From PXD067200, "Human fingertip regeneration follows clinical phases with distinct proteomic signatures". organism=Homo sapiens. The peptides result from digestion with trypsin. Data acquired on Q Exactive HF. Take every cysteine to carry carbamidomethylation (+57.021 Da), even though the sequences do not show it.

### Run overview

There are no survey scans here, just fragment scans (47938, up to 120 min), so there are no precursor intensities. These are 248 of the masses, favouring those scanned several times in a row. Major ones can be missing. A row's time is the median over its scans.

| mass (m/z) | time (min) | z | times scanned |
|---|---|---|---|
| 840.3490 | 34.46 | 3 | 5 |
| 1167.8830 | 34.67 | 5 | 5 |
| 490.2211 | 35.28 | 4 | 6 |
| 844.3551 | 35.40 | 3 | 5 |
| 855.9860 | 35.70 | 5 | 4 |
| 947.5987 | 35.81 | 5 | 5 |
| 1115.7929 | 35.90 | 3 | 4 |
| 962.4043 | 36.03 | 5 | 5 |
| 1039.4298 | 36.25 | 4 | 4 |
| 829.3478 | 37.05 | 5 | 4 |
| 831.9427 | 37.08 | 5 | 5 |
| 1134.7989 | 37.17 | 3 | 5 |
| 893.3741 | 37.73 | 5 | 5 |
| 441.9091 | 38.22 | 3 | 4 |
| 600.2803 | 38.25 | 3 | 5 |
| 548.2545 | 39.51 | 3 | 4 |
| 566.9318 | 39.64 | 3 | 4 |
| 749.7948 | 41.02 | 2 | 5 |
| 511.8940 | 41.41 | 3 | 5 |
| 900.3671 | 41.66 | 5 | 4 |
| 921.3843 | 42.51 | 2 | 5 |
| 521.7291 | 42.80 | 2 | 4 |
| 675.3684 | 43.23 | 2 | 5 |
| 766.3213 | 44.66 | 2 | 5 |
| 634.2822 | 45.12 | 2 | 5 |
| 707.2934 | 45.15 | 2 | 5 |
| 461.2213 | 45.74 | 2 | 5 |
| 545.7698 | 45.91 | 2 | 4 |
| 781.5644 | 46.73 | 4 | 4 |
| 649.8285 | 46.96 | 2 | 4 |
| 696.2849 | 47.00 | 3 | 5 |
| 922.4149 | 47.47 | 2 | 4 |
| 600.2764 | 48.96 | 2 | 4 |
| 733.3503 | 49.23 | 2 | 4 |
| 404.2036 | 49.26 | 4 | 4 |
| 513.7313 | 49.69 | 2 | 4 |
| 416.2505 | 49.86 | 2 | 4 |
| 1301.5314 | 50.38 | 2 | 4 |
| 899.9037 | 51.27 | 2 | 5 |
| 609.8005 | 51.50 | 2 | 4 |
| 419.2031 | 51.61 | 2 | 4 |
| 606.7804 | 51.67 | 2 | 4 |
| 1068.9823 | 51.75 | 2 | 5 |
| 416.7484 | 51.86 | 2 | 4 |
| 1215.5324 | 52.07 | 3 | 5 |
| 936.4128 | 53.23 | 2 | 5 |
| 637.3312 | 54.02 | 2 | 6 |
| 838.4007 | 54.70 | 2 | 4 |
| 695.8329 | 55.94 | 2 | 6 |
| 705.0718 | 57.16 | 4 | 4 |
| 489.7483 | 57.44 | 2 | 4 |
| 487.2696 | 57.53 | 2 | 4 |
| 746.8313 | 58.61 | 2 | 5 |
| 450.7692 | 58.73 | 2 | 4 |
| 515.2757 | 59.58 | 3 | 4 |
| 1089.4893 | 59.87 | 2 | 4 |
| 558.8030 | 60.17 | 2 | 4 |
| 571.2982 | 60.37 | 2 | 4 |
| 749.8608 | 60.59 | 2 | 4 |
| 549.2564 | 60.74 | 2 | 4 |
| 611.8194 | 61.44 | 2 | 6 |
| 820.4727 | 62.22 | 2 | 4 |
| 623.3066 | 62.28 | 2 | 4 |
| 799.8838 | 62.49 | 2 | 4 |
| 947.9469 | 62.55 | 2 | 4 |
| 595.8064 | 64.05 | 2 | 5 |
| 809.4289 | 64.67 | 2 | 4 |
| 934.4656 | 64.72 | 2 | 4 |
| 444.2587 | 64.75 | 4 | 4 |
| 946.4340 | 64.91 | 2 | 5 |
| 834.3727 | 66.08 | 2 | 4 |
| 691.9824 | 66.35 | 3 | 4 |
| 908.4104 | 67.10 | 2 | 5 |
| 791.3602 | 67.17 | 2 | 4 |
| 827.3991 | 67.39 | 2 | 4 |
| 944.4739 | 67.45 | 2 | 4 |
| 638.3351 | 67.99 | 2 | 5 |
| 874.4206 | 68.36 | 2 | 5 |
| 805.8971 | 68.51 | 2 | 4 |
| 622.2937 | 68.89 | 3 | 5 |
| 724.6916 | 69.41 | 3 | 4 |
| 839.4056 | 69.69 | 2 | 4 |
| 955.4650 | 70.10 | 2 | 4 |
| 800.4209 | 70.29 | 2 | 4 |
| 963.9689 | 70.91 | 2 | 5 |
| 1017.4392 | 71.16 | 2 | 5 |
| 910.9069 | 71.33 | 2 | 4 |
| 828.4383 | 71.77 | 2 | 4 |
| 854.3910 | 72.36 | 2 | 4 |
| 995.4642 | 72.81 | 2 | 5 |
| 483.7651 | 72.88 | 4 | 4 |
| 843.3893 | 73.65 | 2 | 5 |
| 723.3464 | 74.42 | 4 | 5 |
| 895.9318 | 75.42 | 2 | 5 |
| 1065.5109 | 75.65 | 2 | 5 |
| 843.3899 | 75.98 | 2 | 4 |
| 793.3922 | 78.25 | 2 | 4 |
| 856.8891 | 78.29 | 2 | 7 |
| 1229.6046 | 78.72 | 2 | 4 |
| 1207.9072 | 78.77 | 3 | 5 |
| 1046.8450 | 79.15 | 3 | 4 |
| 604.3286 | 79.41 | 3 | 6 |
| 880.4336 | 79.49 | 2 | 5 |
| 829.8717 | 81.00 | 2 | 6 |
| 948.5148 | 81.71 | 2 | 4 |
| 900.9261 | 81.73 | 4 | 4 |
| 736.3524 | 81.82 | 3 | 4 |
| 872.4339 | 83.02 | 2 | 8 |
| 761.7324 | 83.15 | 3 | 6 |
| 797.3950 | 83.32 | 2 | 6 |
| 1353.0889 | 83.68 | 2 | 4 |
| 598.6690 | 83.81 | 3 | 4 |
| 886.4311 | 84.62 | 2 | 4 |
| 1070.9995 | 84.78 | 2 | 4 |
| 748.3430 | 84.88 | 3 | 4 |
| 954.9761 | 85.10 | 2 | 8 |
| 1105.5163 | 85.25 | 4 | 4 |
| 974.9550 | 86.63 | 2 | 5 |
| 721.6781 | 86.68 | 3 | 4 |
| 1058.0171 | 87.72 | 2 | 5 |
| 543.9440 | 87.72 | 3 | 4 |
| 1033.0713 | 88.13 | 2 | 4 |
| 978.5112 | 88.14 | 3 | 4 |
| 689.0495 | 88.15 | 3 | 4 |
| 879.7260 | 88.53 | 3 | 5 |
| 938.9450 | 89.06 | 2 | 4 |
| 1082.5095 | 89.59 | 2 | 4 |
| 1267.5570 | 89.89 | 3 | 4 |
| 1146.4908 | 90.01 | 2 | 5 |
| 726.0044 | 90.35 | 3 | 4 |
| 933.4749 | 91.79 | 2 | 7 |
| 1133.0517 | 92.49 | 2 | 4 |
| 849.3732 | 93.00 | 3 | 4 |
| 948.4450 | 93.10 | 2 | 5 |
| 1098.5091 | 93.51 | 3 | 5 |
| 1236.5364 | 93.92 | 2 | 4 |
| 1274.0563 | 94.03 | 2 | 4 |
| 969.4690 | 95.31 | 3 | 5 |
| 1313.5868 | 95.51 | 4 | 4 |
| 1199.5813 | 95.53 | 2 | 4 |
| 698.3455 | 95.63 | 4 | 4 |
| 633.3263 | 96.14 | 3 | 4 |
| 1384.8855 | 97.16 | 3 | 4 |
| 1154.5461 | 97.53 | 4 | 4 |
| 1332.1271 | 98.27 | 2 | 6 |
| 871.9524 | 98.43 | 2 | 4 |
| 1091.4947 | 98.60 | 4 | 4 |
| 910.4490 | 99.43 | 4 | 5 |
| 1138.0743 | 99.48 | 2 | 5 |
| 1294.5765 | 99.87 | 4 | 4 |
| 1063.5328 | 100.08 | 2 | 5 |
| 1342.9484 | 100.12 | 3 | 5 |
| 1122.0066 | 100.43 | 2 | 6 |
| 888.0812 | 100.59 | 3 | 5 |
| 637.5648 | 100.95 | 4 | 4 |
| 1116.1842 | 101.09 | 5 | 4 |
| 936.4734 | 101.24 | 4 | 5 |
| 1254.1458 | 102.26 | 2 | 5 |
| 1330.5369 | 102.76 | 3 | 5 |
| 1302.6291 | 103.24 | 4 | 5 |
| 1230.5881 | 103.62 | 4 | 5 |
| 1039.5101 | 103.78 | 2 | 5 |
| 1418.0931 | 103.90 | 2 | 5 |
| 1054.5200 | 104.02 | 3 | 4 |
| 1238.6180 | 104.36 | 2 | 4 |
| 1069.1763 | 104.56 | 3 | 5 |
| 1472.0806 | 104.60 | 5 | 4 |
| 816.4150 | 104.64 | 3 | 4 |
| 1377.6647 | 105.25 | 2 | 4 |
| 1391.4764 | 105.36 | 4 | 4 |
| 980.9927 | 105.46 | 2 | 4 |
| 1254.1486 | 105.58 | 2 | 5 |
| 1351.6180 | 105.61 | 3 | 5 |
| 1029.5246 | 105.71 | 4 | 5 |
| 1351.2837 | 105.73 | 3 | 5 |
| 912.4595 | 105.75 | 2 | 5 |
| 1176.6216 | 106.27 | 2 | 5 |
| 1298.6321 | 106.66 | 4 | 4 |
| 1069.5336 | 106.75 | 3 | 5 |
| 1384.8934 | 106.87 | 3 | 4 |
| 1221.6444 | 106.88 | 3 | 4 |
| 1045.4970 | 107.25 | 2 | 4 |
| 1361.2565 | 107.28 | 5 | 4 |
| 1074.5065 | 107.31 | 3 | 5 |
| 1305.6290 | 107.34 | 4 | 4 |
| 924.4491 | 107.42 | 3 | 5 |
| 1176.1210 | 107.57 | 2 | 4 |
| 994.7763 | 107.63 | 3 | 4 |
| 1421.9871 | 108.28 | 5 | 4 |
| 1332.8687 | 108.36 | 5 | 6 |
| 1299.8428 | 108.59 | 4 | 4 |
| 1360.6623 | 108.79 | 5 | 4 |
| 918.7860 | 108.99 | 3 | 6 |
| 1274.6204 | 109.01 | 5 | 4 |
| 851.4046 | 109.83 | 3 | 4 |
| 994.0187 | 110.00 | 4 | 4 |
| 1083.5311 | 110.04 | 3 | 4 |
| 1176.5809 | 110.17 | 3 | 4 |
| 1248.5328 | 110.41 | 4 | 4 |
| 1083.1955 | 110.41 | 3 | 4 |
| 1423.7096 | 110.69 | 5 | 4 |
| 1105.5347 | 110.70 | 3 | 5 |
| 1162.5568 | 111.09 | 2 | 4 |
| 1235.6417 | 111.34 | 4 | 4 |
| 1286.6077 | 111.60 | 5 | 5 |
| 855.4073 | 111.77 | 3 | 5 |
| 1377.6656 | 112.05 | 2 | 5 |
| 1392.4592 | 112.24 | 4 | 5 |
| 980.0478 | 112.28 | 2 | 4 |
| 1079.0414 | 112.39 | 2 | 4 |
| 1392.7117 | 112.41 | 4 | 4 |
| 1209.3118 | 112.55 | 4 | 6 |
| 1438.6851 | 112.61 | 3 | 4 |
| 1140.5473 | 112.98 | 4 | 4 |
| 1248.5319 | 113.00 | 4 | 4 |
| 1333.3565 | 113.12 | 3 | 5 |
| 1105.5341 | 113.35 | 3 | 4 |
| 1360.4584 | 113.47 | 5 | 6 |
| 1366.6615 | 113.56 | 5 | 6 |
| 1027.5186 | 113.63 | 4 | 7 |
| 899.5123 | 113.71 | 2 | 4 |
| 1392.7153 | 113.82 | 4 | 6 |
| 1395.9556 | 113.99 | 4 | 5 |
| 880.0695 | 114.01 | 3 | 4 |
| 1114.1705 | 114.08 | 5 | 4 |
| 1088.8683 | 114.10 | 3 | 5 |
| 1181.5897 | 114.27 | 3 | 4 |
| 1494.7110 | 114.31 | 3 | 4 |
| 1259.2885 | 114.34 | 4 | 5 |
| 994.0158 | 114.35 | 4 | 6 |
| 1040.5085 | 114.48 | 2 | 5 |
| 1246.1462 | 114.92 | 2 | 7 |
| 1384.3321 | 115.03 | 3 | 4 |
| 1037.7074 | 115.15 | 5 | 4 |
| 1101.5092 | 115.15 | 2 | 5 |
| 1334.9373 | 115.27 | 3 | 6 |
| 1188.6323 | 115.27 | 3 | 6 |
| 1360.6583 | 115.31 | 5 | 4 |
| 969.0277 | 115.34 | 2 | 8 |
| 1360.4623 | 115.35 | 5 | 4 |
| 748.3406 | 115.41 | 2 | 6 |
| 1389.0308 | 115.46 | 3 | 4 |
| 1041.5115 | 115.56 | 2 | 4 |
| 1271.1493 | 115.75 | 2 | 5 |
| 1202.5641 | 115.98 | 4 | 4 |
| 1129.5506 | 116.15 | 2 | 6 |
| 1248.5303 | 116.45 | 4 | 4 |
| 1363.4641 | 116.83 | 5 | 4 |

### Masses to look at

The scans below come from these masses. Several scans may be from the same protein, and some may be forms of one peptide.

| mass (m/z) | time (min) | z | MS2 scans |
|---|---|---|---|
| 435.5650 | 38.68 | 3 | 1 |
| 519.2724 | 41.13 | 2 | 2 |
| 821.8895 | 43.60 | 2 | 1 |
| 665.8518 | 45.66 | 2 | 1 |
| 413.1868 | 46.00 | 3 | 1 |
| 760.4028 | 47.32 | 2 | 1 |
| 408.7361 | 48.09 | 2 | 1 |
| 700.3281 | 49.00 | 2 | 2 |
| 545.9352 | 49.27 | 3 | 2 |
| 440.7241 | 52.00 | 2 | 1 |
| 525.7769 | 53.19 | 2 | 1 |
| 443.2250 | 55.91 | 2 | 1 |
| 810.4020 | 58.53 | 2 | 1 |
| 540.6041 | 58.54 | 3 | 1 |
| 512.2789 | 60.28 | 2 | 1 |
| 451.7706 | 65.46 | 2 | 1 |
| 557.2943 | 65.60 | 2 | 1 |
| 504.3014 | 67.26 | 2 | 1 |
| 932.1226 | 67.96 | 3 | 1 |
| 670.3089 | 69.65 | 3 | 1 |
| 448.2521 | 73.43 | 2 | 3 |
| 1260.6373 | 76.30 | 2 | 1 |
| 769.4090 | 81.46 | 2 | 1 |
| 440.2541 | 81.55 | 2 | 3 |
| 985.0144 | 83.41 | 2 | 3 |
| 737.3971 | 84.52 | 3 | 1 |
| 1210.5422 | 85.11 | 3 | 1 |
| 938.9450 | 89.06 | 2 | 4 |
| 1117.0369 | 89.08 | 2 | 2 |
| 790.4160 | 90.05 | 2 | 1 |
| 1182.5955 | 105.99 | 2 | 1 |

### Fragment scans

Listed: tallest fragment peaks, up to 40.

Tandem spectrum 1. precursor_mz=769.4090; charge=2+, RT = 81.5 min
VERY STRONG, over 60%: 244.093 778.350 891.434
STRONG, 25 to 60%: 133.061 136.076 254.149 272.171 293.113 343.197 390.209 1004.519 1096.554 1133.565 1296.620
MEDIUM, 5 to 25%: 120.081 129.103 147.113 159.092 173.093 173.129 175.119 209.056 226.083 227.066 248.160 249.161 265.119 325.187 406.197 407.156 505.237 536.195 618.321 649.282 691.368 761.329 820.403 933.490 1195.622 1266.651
Fragment assignments: 147.11 y1 +K, 248.16 y2 +T, 691.37 y6, 820.40 y7 +E, 933.49 y8 +L, 1096.55 y9 +Y, 1195.62 y10 +V, 1266.65 y11 +A, 173.09 b2 +AT, 343.20 b4 +VA, 129.10 y1-H2O, 254.15 b3-H2O, 325.19 b4-H2O, 406.20 int YLE, 136.08 immonium Y
ID: ATVAVYLESLQDTK - 99%
From: Apolipoprotein B-100 (APOB, P04114)
Probable co-eluting peptide: DQYELLCLDNTR (2+), giving 175.12 y1, 244.09 b2, 390.21 y3, 407.16 b3, 505.24 y4, 536.20 b4, 618.32 y5, 649.28 b5, 778.35 y6, 891.43 y7, 1004.52 y8, 1133.57 y9, 1296.62 y10

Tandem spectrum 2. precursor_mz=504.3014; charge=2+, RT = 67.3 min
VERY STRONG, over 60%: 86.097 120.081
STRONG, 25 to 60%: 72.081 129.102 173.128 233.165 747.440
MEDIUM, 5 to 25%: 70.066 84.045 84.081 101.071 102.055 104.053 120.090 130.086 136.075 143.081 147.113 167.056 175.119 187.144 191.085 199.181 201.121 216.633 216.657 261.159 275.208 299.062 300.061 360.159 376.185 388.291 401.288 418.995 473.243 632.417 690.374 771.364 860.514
Fragment assignments: 147.11 y1 +K, 275.21 y2 +K, 388.29 y3 +I, 632.42 y5 +ML, 747.44 y6 +D, 860.51 y7 +L, 261.16 b2 +FL, 376.19 b3 +D, 129.10 y1-H2O, 130.09 y1-NH3, 233.17 a2, 360.16 int LDM, 473.24 int LDML, 84.08 immonium K-NH3, 86.10 immonium L/I, 104.05 immonium M, 120.08 immonium F
ID: FLDMLIKK - 99%
From: Apolipoprotein B-100 (APOB, P04114)

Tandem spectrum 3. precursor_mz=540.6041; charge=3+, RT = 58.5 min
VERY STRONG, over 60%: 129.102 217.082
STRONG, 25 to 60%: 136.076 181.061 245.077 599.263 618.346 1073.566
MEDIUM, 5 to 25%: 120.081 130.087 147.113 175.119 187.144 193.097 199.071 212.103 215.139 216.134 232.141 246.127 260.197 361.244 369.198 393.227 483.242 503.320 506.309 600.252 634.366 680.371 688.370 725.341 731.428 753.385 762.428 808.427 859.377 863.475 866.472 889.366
Fragment assignments: 147.11 y1 +K, 260.20 y2 +L, 361.24 y3 +T, 503.32 y5 +AA, 618.35 y6 +D, 731.43 y7 +I, 1073.57 y10 +PNM, 688.37 y13++ +SSK, 245.08 b2 +DE, 889.37 b8, 129.10 y1-H2O, 130.09 y1-NH3, 217.08 a2
ID: DESSKPNMIDAATLK - 99%
From: Fibrinogen gamma chain (FGG, P02679)

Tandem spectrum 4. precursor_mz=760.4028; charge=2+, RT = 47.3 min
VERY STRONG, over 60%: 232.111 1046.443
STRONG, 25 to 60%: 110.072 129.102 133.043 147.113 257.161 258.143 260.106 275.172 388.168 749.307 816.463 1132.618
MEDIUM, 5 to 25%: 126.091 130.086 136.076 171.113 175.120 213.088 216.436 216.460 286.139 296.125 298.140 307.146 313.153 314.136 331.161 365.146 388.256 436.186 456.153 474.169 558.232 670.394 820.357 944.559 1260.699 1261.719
Fragment assignments: 147.11 y1 +K, 275.17 y2 +Q, 388.26 y3 +I, 816.46 y7, 944.56 y8 +K, 1260.70 y11 +QST, 260.11 b2 +CV, 388.17 b3 +Q, 129.10 y1-H2O, 130.09 y1-NH3, 257.16 y2-H2O, 258.14 y2-NH3, 558.23 b5-H2O, 133.04 a1, 232.11 a2
ID: CVQSTKPSLMIQK - 99%
From: Apolipoprotein B-100 (APOB, P04114)

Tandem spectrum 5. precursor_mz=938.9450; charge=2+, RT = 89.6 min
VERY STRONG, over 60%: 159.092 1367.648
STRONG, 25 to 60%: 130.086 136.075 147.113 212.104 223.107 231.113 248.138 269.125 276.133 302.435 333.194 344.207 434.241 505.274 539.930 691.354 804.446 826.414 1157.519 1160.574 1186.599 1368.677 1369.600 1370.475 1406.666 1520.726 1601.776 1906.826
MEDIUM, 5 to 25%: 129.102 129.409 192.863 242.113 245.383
Fragment assignments: 147.11 y1 +K, 333.19 y2 +W, 434.24 y3 +T, 505.27 y4 +A, 691.35 y5 +W, 804.45 y6 +I, 1186.60 y10, 1406.67 y12 +GY, 1520.73 y13 +N, 129.10 y1-H2O, 130.09 y1-NH3, 242.11 b3-H2O, 212.10 int PN, 269.13 int PNG, 136.08 immonium Y, 159.09 immonium W
ID: ASTPNGYDN(-17.03)GIIWATWK - 70%
From: Fibrinogen gamma chain (FGG, P02679), if the peptide is right

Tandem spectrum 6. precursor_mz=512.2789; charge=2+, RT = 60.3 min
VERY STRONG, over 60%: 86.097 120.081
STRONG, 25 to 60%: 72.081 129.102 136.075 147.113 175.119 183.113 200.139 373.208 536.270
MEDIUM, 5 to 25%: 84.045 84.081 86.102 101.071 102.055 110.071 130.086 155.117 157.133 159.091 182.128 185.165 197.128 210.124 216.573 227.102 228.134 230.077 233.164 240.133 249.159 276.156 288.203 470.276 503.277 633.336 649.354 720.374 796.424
Fragment assignments: 147.11 y1 +K, 276.16 y2 +E, 373.21 y3 +P, 536.27 y4 +Y, 649.35 y5 +L, 796.42 y6 +F, 228.13 b2 +QV, 129.10 y1-H2O, 130.09 y1-NH3, 210.12 b2-H2O, 470.28 b4-H2O, 633.34 b5-H2O, 101.07 a1, 200.14 a2, 503.28 p-H2O++, 227.10 int PE, 72.08 immonium V, 84.05 immonium E-H2O, 84.08 immonium K-NH3, 86.10 immonium L/I, 102.06 immonium E, 120.08 immonium F, 136.08 immonium Y
ID: QVFLYPEK - 99%
From: Apolipoprotein B-100 (APOB, P04114)

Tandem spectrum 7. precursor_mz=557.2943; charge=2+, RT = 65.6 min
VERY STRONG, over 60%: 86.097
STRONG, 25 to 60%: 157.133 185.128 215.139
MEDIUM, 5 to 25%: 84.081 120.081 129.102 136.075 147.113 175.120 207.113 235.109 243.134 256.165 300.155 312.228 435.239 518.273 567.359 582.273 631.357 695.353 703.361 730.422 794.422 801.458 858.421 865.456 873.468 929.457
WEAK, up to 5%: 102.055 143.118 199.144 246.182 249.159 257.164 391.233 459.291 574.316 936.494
Fragment assignments: 175.12 y1 +R, 435.24 y3 +LM(+15.99), 582.27 y4 +M(+15.99), 695.35 y5 +L, 858.42 y6 +Y, 929.46 y7 +A, 185.13 b2 +LA, 256.17 b3 +A, 518.27 y4-CH4SO, 631.36 y5-CH4SO, 794.42 y6-CH4SO, 865.46 y7-CH4SO, 936.49 y8-CH4SO, 157.13 a2, 207.11 int AY-CO, 235.11 int AY, 86.10 immonium L/I, 136.08 immonium Y
ID: LAAYLM(+15.99)LM(+15.99)R - 99%
From: Apolipoprotein B-100 (APOB, P04114)

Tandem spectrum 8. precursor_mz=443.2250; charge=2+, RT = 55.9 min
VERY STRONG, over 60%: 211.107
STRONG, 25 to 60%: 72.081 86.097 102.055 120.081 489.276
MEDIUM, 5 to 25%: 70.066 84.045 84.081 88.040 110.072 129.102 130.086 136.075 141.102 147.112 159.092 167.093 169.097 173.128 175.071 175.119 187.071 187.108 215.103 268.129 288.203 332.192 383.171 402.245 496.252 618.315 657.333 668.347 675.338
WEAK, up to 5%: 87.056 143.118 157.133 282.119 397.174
Fragment assignments: 175.12 y1 +R, 288.20 y2 +L, 402.25 y3 +N, 489.28 y4 +S, 618.32 y5 +E, 675.34 y6 +G, 211.11 b2 +LN(-17.03), 268.13 b3 +G, 397.17 b4 +E, 657.33 y6-H2O, 187.07 int GE, 84.05 immonium E-H2O, 86.10 immonium L/I, 87.06 immonium N, 102.06 immonium E
ID: LN(-17.03)GESNLR - 75%
From: Apolipoprotein B-100 (APOB, P04114), if the peptide is right

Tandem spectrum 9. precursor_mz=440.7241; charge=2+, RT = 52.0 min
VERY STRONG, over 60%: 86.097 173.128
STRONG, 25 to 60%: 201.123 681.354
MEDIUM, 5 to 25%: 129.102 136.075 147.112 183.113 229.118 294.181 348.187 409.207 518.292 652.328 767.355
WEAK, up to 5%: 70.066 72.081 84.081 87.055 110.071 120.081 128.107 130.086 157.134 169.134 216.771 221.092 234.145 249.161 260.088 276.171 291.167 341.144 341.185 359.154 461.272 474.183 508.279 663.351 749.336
Fragment assignments: 147.11 y1 +K, 294.18 y2 +F, 409.21 y3 +D, 508.28 y4 +V, 652.33 y6 +GS, 767.36 y7 +D, 229.12 b2 +LD, 129.10 y1-H2O, 130.09 y1-NH3, 276.17 y2-H2O, 201.12 a2, 260.09 int DGS, 359.15 int DGSV, 72.08 immonium V, 84.08 immonium K-NH3, 86.10 immonium L/I, 120.08 immonium F
ID: LDGSVDFK - 99%
From: Fibrinogen gamma chain (FGG, P02679)
Probable co-eluting peptide: SLYGLGGSK (2+), giving 234.15 y2, 291.17 y3, 348.19 y4, 461.27 y5, 518.29 y6, 681.35 y7

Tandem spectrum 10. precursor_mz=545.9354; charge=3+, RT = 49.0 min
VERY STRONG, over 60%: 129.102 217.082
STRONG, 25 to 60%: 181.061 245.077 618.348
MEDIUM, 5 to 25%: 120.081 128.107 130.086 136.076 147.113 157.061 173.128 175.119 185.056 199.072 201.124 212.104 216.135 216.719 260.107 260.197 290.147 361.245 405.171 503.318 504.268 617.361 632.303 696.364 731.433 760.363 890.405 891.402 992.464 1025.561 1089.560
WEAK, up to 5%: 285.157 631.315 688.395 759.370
Compared with scan 3, the neutral mass is about 15.99 Da heavier. Recurring here: that scan's b2, y1, y2, y3, y5, y6 and y7. Shifted by that mass, divided by the ion's charge: that scan's y10 to 1089.56, y13++ to 696.36.
Fragment assignments: 147.11 y1 +K, 260.20 y2 +L, 361.25 y3 +T, 503.32 y5 +AA, 618.35 y6 +D, 731.43 y7 +I, 1089.56 y10 +PNM(+15.99), 696.36 y13++ +SSK, 245.08 b2 +DE, 129.10 y1-H2O, 130.09 y1-NH3, 1025.56 y10-CH4SO, 217.08 a2, 212.10 int PN, 216.14 int SK
ID: DESSKPNM(+15.99)IDAATLK - 95%
From: Fibrinogen gamma chain (FGG, P02679)

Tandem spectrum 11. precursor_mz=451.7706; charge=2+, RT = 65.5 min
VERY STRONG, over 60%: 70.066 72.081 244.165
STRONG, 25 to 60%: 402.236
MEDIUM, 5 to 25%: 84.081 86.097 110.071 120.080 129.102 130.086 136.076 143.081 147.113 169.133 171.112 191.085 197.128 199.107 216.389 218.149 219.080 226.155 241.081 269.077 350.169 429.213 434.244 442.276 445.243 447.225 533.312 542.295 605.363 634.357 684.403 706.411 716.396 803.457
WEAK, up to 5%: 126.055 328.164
Fragment assignments: 147.11 y1 +K, 244.17 y2 +P, 605.36 y5 +FTI, 706.41 y6 +T, 803.46 y7 +P, 402.24 y7++, 197.13 b2 +VP, 445.24 b4 +TF, 129.10 y1-H2O, 130.09 y1-NH3, 226.16 y2-H2O, 169.13 a2, 171.11 int PT-CO, 199.11 int PT, 350.17 int TFT, 447.23 int PTFT, 70.07 immonium P, 72.08 immonium V, 84.08 immonium K-NH3, 86.10 immonium L/I, 120.08 immonium F
ID: VPTFTIPK - 99%
From: Apolipoprotein B-100 (APOB, P04114)

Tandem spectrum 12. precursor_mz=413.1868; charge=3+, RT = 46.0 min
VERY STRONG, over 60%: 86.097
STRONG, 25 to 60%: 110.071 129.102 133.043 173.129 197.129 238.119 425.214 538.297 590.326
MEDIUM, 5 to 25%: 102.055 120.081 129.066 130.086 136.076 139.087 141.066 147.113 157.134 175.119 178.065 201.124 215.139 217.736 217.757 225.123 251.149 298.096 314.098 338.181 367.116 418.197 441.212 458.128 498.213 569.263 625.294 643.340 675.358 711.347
Fragment assignments: 175.12 y1 +R, 338.18 y2 +Y, 425.21 y3 +S, 538.30 y4 +L, 675.36 y5 +H, 418.20 y6++ +C, 498.21 y7++ +C, 225.12 b2-H2O, 102.06 a1, 215.14 a2, 173.13 int LS-CO, 201.12 int LS, 251.15 int HL, 298.10 int CH, 458.13 int CCH, 86.10 immonium L/I, 110.07 immonium H, 133.04 immonium C(cam), 136.08 immonium Y
ID: ELCCHLSYR - 99%
From: Pantetheine hydrolase VNN2 (VNN2, O95498)

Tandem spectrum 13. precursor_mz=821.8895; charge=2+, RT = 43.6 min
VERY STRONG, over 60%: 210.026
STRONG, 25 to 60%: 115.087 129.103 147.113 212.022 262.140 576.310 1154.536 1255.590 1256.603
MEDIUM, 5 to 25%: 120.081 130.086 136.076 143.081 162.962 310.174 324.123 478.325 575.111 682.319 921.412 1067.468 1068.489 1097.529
Fragment assignments: 147.11 y1 +K, 262.14 y2 +D, 576.31 y4 +WK, 1097.53 y8, 1154.54 y9 +G, 1255.59 y10 +T, 143.08 b2 +AA, 1067.47 b11, 129.10 y1-H2O, 130.09 y1-NH3, 921.41 b10-NH3, 682.32 b13-H2O++, 115.09 a2, 136.08 immonium Y, 1256.60 y10 M+1
ID: AASGTTGTYQEWKDK - 99%
From: Apolipoprotein B-100 (APOB, P04114)

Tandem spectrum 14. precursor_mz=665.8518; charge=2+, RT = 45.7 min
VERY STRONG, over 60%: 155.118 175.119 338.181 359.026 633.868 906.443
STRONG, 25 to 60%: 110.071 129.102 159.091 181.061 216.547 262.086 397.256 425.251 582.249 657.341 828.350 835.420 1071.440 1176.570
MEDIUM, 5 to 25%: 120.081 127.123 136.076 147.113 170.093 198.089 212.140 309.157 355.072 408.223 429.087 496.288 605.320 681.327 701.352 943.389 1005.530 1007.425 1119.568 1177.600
Fragment assignments: 175.12 y1 +R, 605.32 y5, 835.42 y7 +TE, 906.44 y8 +A, 1005.53 y9 +V, 1119.57 y10 +N, 1176.57 y11 +G, 155.12 b1 +(+26.02)-K, 212.14 b2 +G, 425.25 b4 +NV, 496.29 b5 +A, 309.16 b3-NH3, 408.22 b4-NH3, 127.12 a1, 397.26 a4, 657.34 p-NH3++
ID: (+26.02)-KGNVATEISTER - 90%
From: Apolipoprotein B-100 (APOB, P04114)

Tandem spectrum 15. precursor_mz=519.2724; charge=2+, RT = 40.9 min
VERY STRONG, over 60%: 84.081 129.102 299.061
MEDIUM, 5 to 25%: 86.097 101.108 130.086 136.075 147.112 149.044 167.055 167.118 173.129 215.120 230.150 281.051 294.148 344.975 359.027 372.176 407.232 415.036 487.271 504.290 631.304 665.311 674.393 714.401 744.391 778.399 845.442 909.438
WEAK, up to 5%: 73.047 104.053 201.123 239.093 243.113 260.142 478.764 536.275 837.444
Fragment assignments: 147.11 y1 +K, 294.15 y2 +M(+15.99), 407.23 y3 +I, 536.28 y4 +E, 665.31 y5 +E, 778.40 y6 +L, 909.44 y7 +M, 260.14 b2 +KM, 631.30 b5 +LEE, 744.39 b6 +I, 129.10 y1-H2O, 130.09 y1-NH3, 230.15 y2-CH4SO, 714.40 y6-CH4SO, 845.44 y7-CH4SO, 243.11 b2-NH3, 101.11 a1, 487.27 p-CH4SO++, 372.18 int LEE, 84.08 immonium K-NH3, 86.10 immonium L/I, 104.05 immonium M
ID: KMLEEIM(+15.99)K - 99%
From: Fibrinogen gamma chain (FGG, P02679)

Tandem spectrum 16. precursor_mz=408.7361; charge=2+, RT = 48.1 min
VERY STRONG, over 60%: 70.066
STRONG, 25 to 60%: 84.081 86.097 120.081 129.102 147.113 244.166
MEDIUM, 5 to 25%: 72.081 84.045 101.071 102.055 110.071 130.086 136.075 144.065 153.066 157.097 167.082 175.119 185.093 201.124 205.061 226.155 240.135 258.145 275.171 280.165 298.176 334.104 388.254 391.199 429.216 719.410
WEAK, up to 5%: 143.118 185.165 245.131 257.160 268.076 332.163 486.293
Relative to scan 4, this peptide measures about 703.33 Da lighter. Recurring here: scan 4's y1, y2 and y3.
Fragment assignments: 147.11 y1 +K, 275.17 y2 +Q, 388.25 y3 +I, 719.41 y6 +SLM, 185.09 b2 +PS, 298.18 b3 +L, 429.22 b4 +M, 129.10 y1-H2O, 130.09 y1-NH3, 257.16 y2-H2O, 258.15 y2-NH3, 167.08 b2-H2O, 280.17 b3-H2O, 157.10 a2, 201.12 int SL, 245.13 int LM, 332.16 int SLM, 70.07 immonium P, 84.05 immonium Q-NH3, 84.08 immonium K-NH3, 86.10 immonium L/I, 101.07 immonium Q
ID: PSLMIQK - 99%
From: Apolipoprotein B-100 (APOB, P04114)

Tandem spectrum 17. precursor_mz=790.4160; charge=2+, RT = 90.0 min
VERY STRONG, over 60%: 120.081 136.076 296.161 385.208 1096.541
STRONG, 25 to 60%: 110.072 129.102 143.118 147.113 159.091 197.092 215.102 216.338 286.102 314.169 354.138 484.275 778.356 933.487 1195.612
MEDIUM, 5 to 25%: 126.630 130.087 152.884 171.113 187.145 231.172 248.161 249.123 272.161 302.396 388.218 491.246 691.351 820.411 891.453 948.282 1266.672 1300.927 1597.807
Relative to scan 1, the neutral mass is about 42.01 Da heavier. The peaks in common include that scan's y1, y2, y7, y8, y9 and y10. Shifted by that mass: that scan's b2 to 215.10, b4 to 385.21.
Fragment assignments: 147.11 y1 +K, 248.16 y2 +T, 491.25 y4 +QD, 820.41 y7 +ESL, 933.49 y8 +L, 1096.54 y9 +Y, 1195.61 y10 +V, 215.10 b2 +(+42.01)-AT, 314.17 b3 +V, 385.21 b4 +A, 484.28 b5 +V, 129.10 y1-H2O, 130.09 y1-NH3, 197.09 b2-H2O, 296.16 b3-H2O, 143.12 int VA-CO, 171.11 int VA, 272.16 int TVA, 136.08 immonium Y
ID: (+42.01)-ATVAVYLESLQDTK - 90%
From: Apolipoprotein B-100 (APOB, P04114)

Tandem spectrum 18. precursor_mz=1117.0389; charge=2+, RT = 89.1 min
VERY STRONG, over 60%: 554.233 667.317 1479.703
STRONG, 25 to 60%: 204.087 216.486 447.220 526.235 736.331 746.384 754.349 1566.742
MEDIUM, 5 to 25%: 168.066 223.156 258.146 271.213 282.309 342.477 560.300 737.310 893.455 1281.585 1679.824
Fragment assignments: 447.22 y4, 560.30 y5 +L, 746.38 y6 +W, 893.46 y7 +F, 1479.70 y13, 1566.74 y14 +S, 1679.82 y15 +L, 554.23 b5, 667.32 b6 +L, 754.35 b7 +S, 258.15 y2-H2O, 736.33 b7-H2O
ID: (+26.02)-EGFGHLSPTGTTEFWLGNEK - 35%
From: Fibrinogen gamma chain (FGG, P02679), if the peptide is right

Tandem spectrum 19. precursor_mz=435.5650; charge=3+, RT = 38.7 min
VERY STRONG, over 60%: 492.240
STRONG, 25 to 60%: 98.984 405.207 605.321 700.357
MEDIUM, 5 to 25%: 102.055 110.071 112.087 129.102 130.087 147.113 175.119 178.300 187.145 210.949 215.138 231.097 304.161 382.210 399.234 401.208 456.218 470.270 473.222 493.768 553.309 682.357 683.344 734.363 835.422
Against scan 14, this peptide measures about 26.02 Da lighter. The peaks in common include scan 14's y1, y5 and y7. Moved by the same mass: that scan's b4 to 399.23, b5 to 470.27.
Fragment assignments: 175.12 y1 +R, 304.16 y2 +E, 405.21 y3 +T, 492.24 y4 +S, 605.32 y5 +I, 734.36 y6 +E, 835.42 y7 +T, 399.23 b4, 470.27 b5 +A, 700.36 b7 +TE, 382.21 b4-NH3, 553.31 b6-H2O, 682.36 b7-H2O, 683.34 b7-NH3, 231.10 int TE, 102.06 immonium E, 112.09 immonium R-NH3
ID: KGNVATEISTER - 99%
From: Apolipoprotein B-100 (APOB, P04114)

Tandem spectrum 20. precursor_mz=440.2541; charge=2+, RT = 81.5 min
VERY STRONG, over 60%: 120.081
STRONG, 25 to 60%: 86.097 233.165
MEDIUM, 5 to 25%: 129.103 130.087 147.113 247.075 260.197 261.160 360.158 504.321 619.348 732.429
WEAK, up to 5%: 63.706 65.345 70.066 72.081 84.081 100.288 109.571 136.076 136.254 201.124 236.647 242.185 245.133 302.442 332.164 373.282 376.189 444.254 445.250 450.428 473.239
Against scan 2, the neutral mass is about 128.09 Da lighter. Recurring here: scan 2's b2, b3 and y1. Shifted by that mass: that scan's y3 to 260.20 (y2 here), y5 to 504.32 (y4 here), y6 to 619.35 (y5 here), y7 to 732.43 (y6 here).
Fragment assignments: 147.11 y1 +K, 260.20 y2 +I, 373.28 y3 +L, 504.32 y4 +M, 619.35 y5 +D, 732.43 y6 +L, 261.16 b2 +FL, 376.19 b3 +D, 129.10 y1-H2O, 130.09 y1-NH3, 242.19 y2-H2O, 233.17 a2, 245.13 int ML, 247.08 int DM, 360.16 int LDM, 473.24 int LDML, 84.08 immonium K-NH3, 86.10 immonium L/I, 120.08 immonium F
ID: FLDMLIK - 99%
From: Apolipoprotein B-100 (APOB, P04114)

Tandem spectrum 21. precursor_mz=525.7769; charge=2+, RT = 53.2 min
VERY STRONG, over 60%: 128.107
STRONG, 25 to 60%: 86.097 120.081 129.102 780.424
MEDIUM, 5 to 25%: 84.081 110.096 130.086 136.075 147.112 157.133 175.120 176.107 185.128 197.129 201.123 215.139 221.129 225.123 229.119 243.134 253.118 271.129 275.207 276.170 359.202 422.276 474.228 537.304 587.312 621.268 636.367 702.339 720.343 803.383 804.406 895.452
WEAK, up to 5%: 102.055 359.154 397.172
Fragment assignments: 147.11 y1 +K, 275.21 y2 +K, 422.28 y3 +F, 537.30 y4 +D, 636.37 y5 +V, 780.42 y7 +GS, 895.45 y8 +D, 271.13 b2 +(+42.01)-LD, 129.10 y1-H2O, 130.09 y1-NH3, 253.12 b2-H2O, 397.17 b4-H2O, 128.11 a1, 243.13 a2, 276.17 int FK, 359.15 int DGSV, 84.08 immonium K-NH3, 86.10 immonium L/I, 120.08 immonium F
ID: (+42.01)-LDGSVDFKK - 90%
From: Fibrinogen gamma chain (FGG, P02679)

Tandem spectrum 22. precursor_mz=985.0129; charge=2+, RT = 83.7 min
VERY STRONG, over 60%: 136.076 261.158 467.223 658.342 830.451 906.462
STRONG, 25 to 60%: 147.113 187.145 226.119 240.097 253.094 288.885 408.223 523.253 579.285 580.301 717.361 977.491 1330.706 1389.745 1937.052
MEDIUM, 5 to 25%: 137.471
Fragment assignments: 147.11 y1 +K, 261.16 y2 +N, 408.22 y3 +F, 523.25 y4 +D, 467.22 b4, 580.30 b5 +L, 717.36 b6 +H, 830.45 b7 +L, 658.34 b11-H2O++, 187.15 a2, 253.09 int HD
ID: TIHDLHLFIENIDFNK - 99%
From: Apolipoprotein B-100 (APOB, P04114)

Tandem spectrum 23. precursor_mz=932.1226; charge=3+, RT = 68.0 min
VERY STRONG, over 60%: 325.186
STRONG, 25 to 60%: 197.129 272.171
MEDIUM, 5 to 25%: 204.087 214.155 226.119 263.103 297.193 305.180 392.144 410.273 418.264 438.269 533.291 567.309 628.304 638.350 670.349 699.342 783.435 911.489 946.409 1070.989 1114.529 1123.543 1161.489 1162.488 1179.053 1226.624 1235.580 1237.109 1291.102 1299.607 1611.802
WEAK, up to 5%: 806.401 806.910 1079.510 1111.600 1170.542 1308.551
Fragment assignments: 305.18 y3 +TGK, 418.26 y4 +I, 533.29 y5 +D, 670.35 y6 +H, 783.44 y7 +I, 911.49 y8 +Q, 1111.60 y10 +TV, 1226.62 y11 +D, 1611.80 y14 +PCK, 806.40 y14++, 1114.53 y19++, 1179.05 y20++ +E, 1235.58 y21++ +L, 1299.61 y22++ +Q, 197.13 b2 +(+26.02)-VA, 325.19 b3 +Q, 438.27 b4 +L, 567.31 b5 +E, 638.35 b6 +A, 1170.54 y20-NH3++, 1291.10 y22-NH3++, 297.19 a3, 410.27 a4
ID: (+26.02)-VAQLEAQCQEPCKDTVQIHDITGK - 90%
From: Fibrinogen gamma chain (FGG, P02679)

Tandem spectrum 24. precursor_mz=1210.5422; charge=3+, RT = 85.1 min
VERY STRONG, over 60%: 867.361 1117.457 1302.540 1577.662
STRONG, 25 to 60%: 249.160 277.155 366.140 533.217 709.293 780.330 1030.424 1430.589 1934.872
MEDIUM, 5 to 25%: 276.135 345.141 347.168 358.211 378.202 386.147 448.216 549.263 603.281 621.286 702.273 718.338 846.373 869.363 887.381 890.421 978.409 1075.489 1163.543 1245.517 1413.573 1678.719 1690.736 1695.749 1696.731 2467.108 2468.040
Fragment assignments: 347.17 y3 +DGR, 448.22 y4 +T, 549.26 y5 +T, 709.29 y6 +C, 780.33 y7 +A, 867.36 y8 +S, 1030.42 y9 +Y, 1117.46 y10 +S, 1245.52 y11 +Q, 1302.54 y12 +G, 1430.59 y13 +Q, 1577.66 y14 +F, 1690.74 y15 +I, 1934.87 y17 +PF, 277.16 b2 +LY, 378.20 b3 +T, 621.29 b5 +QD, 978.41 b9, 1163.54 b11 +GK, 1695.75 b15, 1413.57 y13-NH3, 603.28 b5-H2O, 1678.72 b15-NH3, 249.16 a2, 276.14 int QF, 345.14 int TQD, 358.21 int PFI, 386.15 int PCQ, 533.22 int PCQF
ID: LYTQDGNADGKPCQFPFIFQGQSYSACTTDGR - 99%
From: Matrix metalloproteinase-9 (MMP9, P14780)

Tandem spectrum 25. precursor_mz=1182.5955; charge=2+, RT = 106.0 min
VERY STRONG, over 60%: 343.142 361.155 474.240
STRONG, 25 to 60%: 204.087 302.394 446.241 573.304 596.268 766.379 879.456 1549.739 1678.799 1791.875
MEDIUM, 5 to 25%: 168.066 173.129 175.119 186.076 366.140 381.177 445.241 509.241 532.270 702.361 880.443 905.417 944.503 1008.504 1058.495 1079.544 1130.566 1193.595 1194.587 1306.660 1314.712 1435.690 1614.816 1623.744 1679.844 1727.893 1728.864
Fragment assignments: 381.18 y3 +SM(+15.99)K, 509.24 y5 +GA, 596.27 y6 +S, 766.38 y8 +GL, 879.46 y9 +L, 1008.50 y10 +E, 1079.54 y11 +A, 1193.60 y12 +N, 1306.66 y13 +L, 1435.69 y14 +E, 1549.74 y15 +N, 1678.80 y16 +E, 1791.88 y17 +L, 361.16 b3 +CSL, 474.24 b4 +L, 573.30 b5 +V, 445.24 y5-CH4SO, 532.27 y6-CH4SO, 944.50 y10-CH4SO, 343.14 b3-H2O, 446.24 a4
ID: CSLLVLENELNAELGLSGASM(+15.99)K - 99%
From: Apolipoprotein B-100 (APOB, P04114)

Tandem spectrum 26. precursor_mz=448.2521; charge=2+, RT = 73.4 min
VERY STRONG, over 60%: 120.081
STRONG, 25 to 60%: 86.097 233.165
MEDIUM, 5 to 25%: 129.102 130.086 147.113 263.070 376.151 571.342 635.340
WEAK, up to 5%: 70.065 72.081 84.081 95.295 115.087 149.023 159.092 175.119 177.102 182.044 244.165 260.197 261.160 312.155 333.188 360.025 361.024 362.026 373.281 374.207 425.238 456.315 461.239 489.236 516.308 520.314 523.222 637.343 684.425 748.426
Compared with scan 20, this peptide measures about 16.00 Da heavier. Recurring here: that scan's b2, y1, y2 and y3. Moved by the same mass: that scan's y4 to 520.31, y5 to 635.34, y6 to 748.43.
Fragment assignments: 147.11 y1 +K, 260.20 y2 +I, 373.28 y3 +L, 520.31 y4 +M(+15.99), 635.34 y5 +D, 748.43 y6 +L, 261.16 b2 +FL, 523.22 b4 +DM(+15.99), 129.10 y1-H2O, 130.09 y1-NH3, 456.32 y4-CH4SO, 571.34 y5-CH4SO, 684.43 y6-CH4SO, 233.17 a2, 263.07 int DM(+15.99), 376.15 int LDM(+15.99), 489.24 int LDM(+15.99)L, 84.08 immonium K-NH3, 86.10 immonium L/I, 120.08 immonium F
ID: FLDM(+15.99)LIK - 99%
From: Apolipoprotein B-100 (APOB, P04114)

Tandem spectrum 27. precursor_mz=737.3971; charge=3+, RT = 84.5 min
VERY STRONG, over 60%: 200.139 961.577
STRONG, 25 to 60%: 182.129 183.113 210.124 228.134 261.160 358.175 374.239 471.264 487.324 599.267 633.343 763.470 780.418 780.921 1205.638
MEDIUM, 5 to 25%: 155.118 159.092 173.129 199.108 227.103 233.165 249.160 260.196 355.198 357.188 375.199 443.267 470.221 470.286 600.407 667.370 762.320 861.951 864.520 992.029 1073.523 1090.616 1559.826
Fragment assignments: 260.20 y2 +IK, 374.24 y3 +N, 487.32 y4 +L, 600.41 y5 +I, 763.47 y6 +Y, 864.52 y7 +T, 961.58 y8 +P, 1090.62 y9 +E, 1205.64 y10 +D, 667.37 y11++ +K, 1559.83 y13 +PE, 780.42 y13++, 861.95 y14++ +Y, 992.03 y16++ +FL, 228.13 b2 +QV, 375.20 b3 +F, 210.12 b2-H2O, 357.19 b3-H2O, 358.18 b3-NH3, 471.26 b4-NH3, 633.34 b5-H2O, 200.14 a2, 199.11 int PT, 227.10 int PE, 233.17 int FL-CO, 261.16 int FL, 355.20 int PEK, 470.22 int PEKD, 599.27 int PEKDE, 780.92 y13++ M+1
ID: QVFLYPEKDEPTYILNIK - 99%
From: Apolipoprotein B-100 (APOB, P04114)

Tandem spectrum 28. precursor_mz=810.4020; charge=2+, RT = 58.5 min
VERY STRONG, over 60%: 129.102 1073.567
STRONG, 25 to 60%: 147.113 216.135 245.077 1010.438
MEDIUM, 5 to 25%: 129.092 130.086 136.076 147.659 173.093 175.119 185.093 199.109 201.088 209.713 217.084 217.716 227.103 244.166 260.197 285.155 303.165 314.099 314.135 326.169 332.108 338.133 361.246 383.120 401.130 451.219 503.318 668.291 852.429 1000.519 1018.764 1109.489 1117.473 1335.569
Same neutral mass as scan 3, in a different charge state and at about the same time. Shared peaks include scan 3's b2, y1, y2, y3, y5 and y10.
Fragment assignments: 147.11 y1 +K, 260.20 y2 +L, 361.25 y3 +T, 503.32 y5 +AA, 1073.57 y10, 245.08 b2 +DE, 332.11 b3 +S, 1117.47 b10, 129.10 y1-H2O, 130.09 y1-NH3, 314.10 b3-H2O, 401.13 b4-H2O, 217.08 a2, 173.09 int AT, 216.14 int SK, 285.16 int SSK-H2O, 303.17 int SSK
ID: DESSKPNMIDAATLK - 99%
From: Fibrinogen gamma chain (FGG, P02679)

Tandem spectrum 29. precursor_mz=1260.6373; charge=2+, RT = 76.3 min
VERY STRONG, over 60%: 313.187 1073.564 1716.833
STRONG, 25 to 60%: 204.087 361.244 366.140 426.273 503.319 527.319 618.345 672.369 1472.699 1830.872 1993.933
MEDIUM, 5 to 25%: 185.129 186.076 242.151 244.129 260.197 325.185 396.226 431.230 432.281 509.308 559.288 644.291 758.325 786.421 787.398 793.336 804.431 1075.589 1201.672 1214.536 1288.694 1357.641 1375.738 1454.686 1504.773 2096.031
Against scan 3, this peptide measures about 900.47 Da heavier. Shared peaks include that scan's y2, y3, y5, y6 and y10.
Fragment assignments: 260.20 y2 +LK, 361.24 y3 +T, 432.28 y4 +A, 503.32 y5 +A, 618.35 y6 +D, 1073.56 y10, 1201.67 y11 +K, 1288.69 y12 +S, 1375.74 y13 +S, 1504.77 y14 +E, 1716.83 y16 +PD, 1830.87 y17 +N, 1993.93 y18 +Y, 185.13 b2 +AI, 313.19 b3 +Q, 426.27 b4 +L, 527.32 b5 +T, 804.43 b7 +YN, 509.31 b5-H2O, 672.37 b6-H2O, 786.42 b7-H2O, 787.40 b7-NH3, 242.15 int IQ, 244.13 int AAT, 644.29 int PDESSK
ID: AIQLTYNPDESSKPNMIDAATLK - 99%
From: Fibrinogen gamma chain (FGG, P02679)

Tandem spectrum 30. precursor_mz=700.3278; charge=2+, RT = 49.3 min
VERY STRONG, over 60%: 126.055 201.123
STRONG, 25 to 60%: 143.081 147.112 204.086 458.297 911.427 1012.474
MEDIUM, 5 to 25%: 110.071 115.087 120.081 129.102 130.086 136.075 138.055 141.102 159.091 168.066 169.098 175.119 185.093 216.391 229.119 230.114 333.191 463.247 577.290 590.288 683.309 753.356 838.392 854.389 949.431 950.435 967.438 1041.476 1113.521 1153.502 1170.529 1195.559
Against scan 13, the neutral mass is about 243.12 Da lighter. Recurring here: scan 13's b2 and y1. Moved by the same mass: that scan's y4 to 333.19 (y2 here), y8 to 854.39 (y6 here), y9 to 911.43 (y7 here), y10 to 1012.47 (y8 here).
Fragment assignments: 147.11 y1 +K, 333.19 y2 +W, 590.29 y4 +QE, 753.36 y5 +Y, 854.39 y6 +T, 911.43 y7 +G, 1012.47 y8 +T, 1113.52 y9 +T, 1170.53 y10 +G, 143.08 b2 +AA, 230.11 b3 +S, 129.10 y1-H2O, 130.09 y1-NH3, 1153.50 y10-NH3, 115.09 a2, 136.08 immonium Y, 159.09 immonium W
ID: AASGTTGTYQEWK - 99%
From: Apolipoprotein B-100 (APOB, P04114)

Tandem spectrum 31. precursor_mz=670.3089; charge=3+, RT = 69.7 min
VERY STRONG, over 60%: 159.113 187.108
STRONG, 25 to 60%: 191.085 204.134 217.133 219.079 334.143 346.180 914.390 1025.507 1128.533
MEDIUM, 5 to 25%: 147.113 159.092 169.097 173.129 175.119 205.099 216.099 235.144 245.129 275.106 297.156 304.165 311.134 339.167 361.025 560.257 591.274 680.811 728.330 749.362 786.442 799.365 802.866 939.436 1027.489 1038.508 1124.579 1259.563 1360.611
Fragment assignments: 147.11 y1 +K, 204.13 y2 +G, 591.27 y6, 728.33 y7 +H, 799.37 y8 +A, 914.39 y9 +D, 1027.49 y10 +I, 1128.53 y11 +T, 1259.56 y12 +M, 1360.61 y13 +T, 680.81 y13++, 802.87 y15++ +PF, 187.11 b2 +SV, 334.14 b3 +M(+15.99), 169.10 b2-H2O, 159.11 a2, 191.09 int M(+15.99)A-CO, 216.10 int TN, 217.13 int PF-CO, 219.08 int M(+15.99)A, 245.13 int PF, 346.18 int MTI
ID: SVM(+15.99)APFTMTIDAHTNGN(+0.98)GK - 65%; or SVM(+15.99)APFTMTIDAHTN(+0.98)GNGK - 35%
The site of the modification is ambiguous.
From: Apolipoprotein B-100 (APOB, P04114)

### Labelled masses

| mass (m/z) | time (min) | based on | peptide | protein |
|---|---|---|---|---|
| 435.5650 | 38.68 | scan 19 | KGNVATEISTER | APOB |
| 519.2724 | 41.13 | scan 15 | KMLEEIM(+15.99)K | FGG |
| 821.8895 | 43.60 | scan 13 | AASGTTGTYQEWKDK | APOB |
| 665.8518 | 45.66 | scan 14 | (+26.02)-KGNVATEISTER | APOB |
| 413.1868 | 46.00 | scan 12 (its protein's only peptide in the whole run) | ELCCHLSYR | VNN2 (rests on one peptide) |
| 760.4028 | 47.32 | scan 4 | CVQSTKPSLMIQK | APOB |
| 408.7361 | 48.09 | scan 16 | PSLMIQK | APOB |
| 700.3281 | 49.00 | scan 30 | AASGTTGTYQEWK | APOB |
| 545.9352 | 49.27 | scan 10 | DESSKPNM(+15.99)IDAATLK | FGG |
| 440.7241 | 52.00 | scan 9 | LDGSVDFK | FGG |
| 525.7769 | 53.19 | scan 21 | (+42.01)-LDGSVDFKK | FGG |
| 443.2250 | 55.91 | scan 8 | LN(-17.03)GESNLR (uncertain) | APOB, if the peptide is right |
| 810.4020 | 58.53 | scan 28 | DESSKPNMIDAATLK | FGG |
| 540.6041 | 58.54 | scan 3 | DESSKPNMIDAATLK | FGG |
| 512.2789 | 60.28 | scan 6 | QVFLYPEK | APOB |
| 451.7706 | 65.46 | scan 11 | VPTFTIPK | APOB |
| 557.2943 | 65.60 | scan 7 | LAAYLM(+15.99)LM(+15.99)R | APOB |
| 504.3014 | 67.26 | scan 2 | FLDMLIKK | APOB |
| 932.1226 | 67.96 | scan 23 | (+26.02)-VAQLEAQCQEPCKDTVQIHDITGK | FGG |
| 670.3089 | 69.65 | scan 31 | SVM(+15.99)APFTMTIDAHTNGN(+0.98)GK (site uncertain) | APOB |
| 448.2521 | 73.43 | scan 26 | FLDM(+15.99)LIK | APOB |
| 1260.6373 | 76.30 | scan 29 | AIQLTYNPDESSKPNMIDAATLK | FGG |
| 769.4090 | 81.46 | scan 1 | ATVAVYLESLQDTK | APOB |
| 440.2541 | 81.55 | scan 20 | FLDMLIK | APOB |
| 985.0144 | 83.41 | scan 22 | TIHDLHLFIENIDFNK | APOB |
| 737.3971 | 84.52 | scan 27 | QVFLYPEKDEPTYILNIK | APOB |
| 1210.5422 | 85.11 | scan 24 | LYTQDGNADGKPCQFPFIFQGQSYSACTTDGR | MMP9 |
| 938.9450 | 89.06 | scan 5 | ASTPNGYDN(-17.03)GIIWATWK (uncertain) | FGG, if the peptide is right |
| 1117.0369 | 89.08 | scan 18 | (+26.02)-EGFGHLSPTGTTEFWLGNEK (only a guess) | FGG, if the peptide is right |
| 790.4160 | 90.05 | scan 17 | (+42.01)-ATVAVYLESLQDTK | APOB |
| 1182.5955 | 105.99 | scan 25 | CSLLVLENELNAELGLSGASM(+15.99)K | APOB |

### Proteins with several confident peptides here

- Scans 1, 2, 4, 6, 7, 11, 13, 14, 16, 17, 19, 20, 22, 25, 26, 27, 30 and 31: 15 peptides of Apolipoprotein B-100 (APOB, P04114). These scans cover residues 140-157, 196-207, 513-525, 559-567, 1337-1344, 1662-1683, 1898-1916, 2225-2240, 2419-2426, 2475-2488 and 4133-4147 of its 4563 residues. Scan 8 may belong here too.
- Scans 3, 9, 10, 15, 21, 23, 28 and 29: 6 peptides of Fibrinogen gamma chain (FGG, P02679). These scans cover residues 89-111, 114-121, 154-177 and 224-232 of its 453 residues. Scans 5 and 18 may belong here too.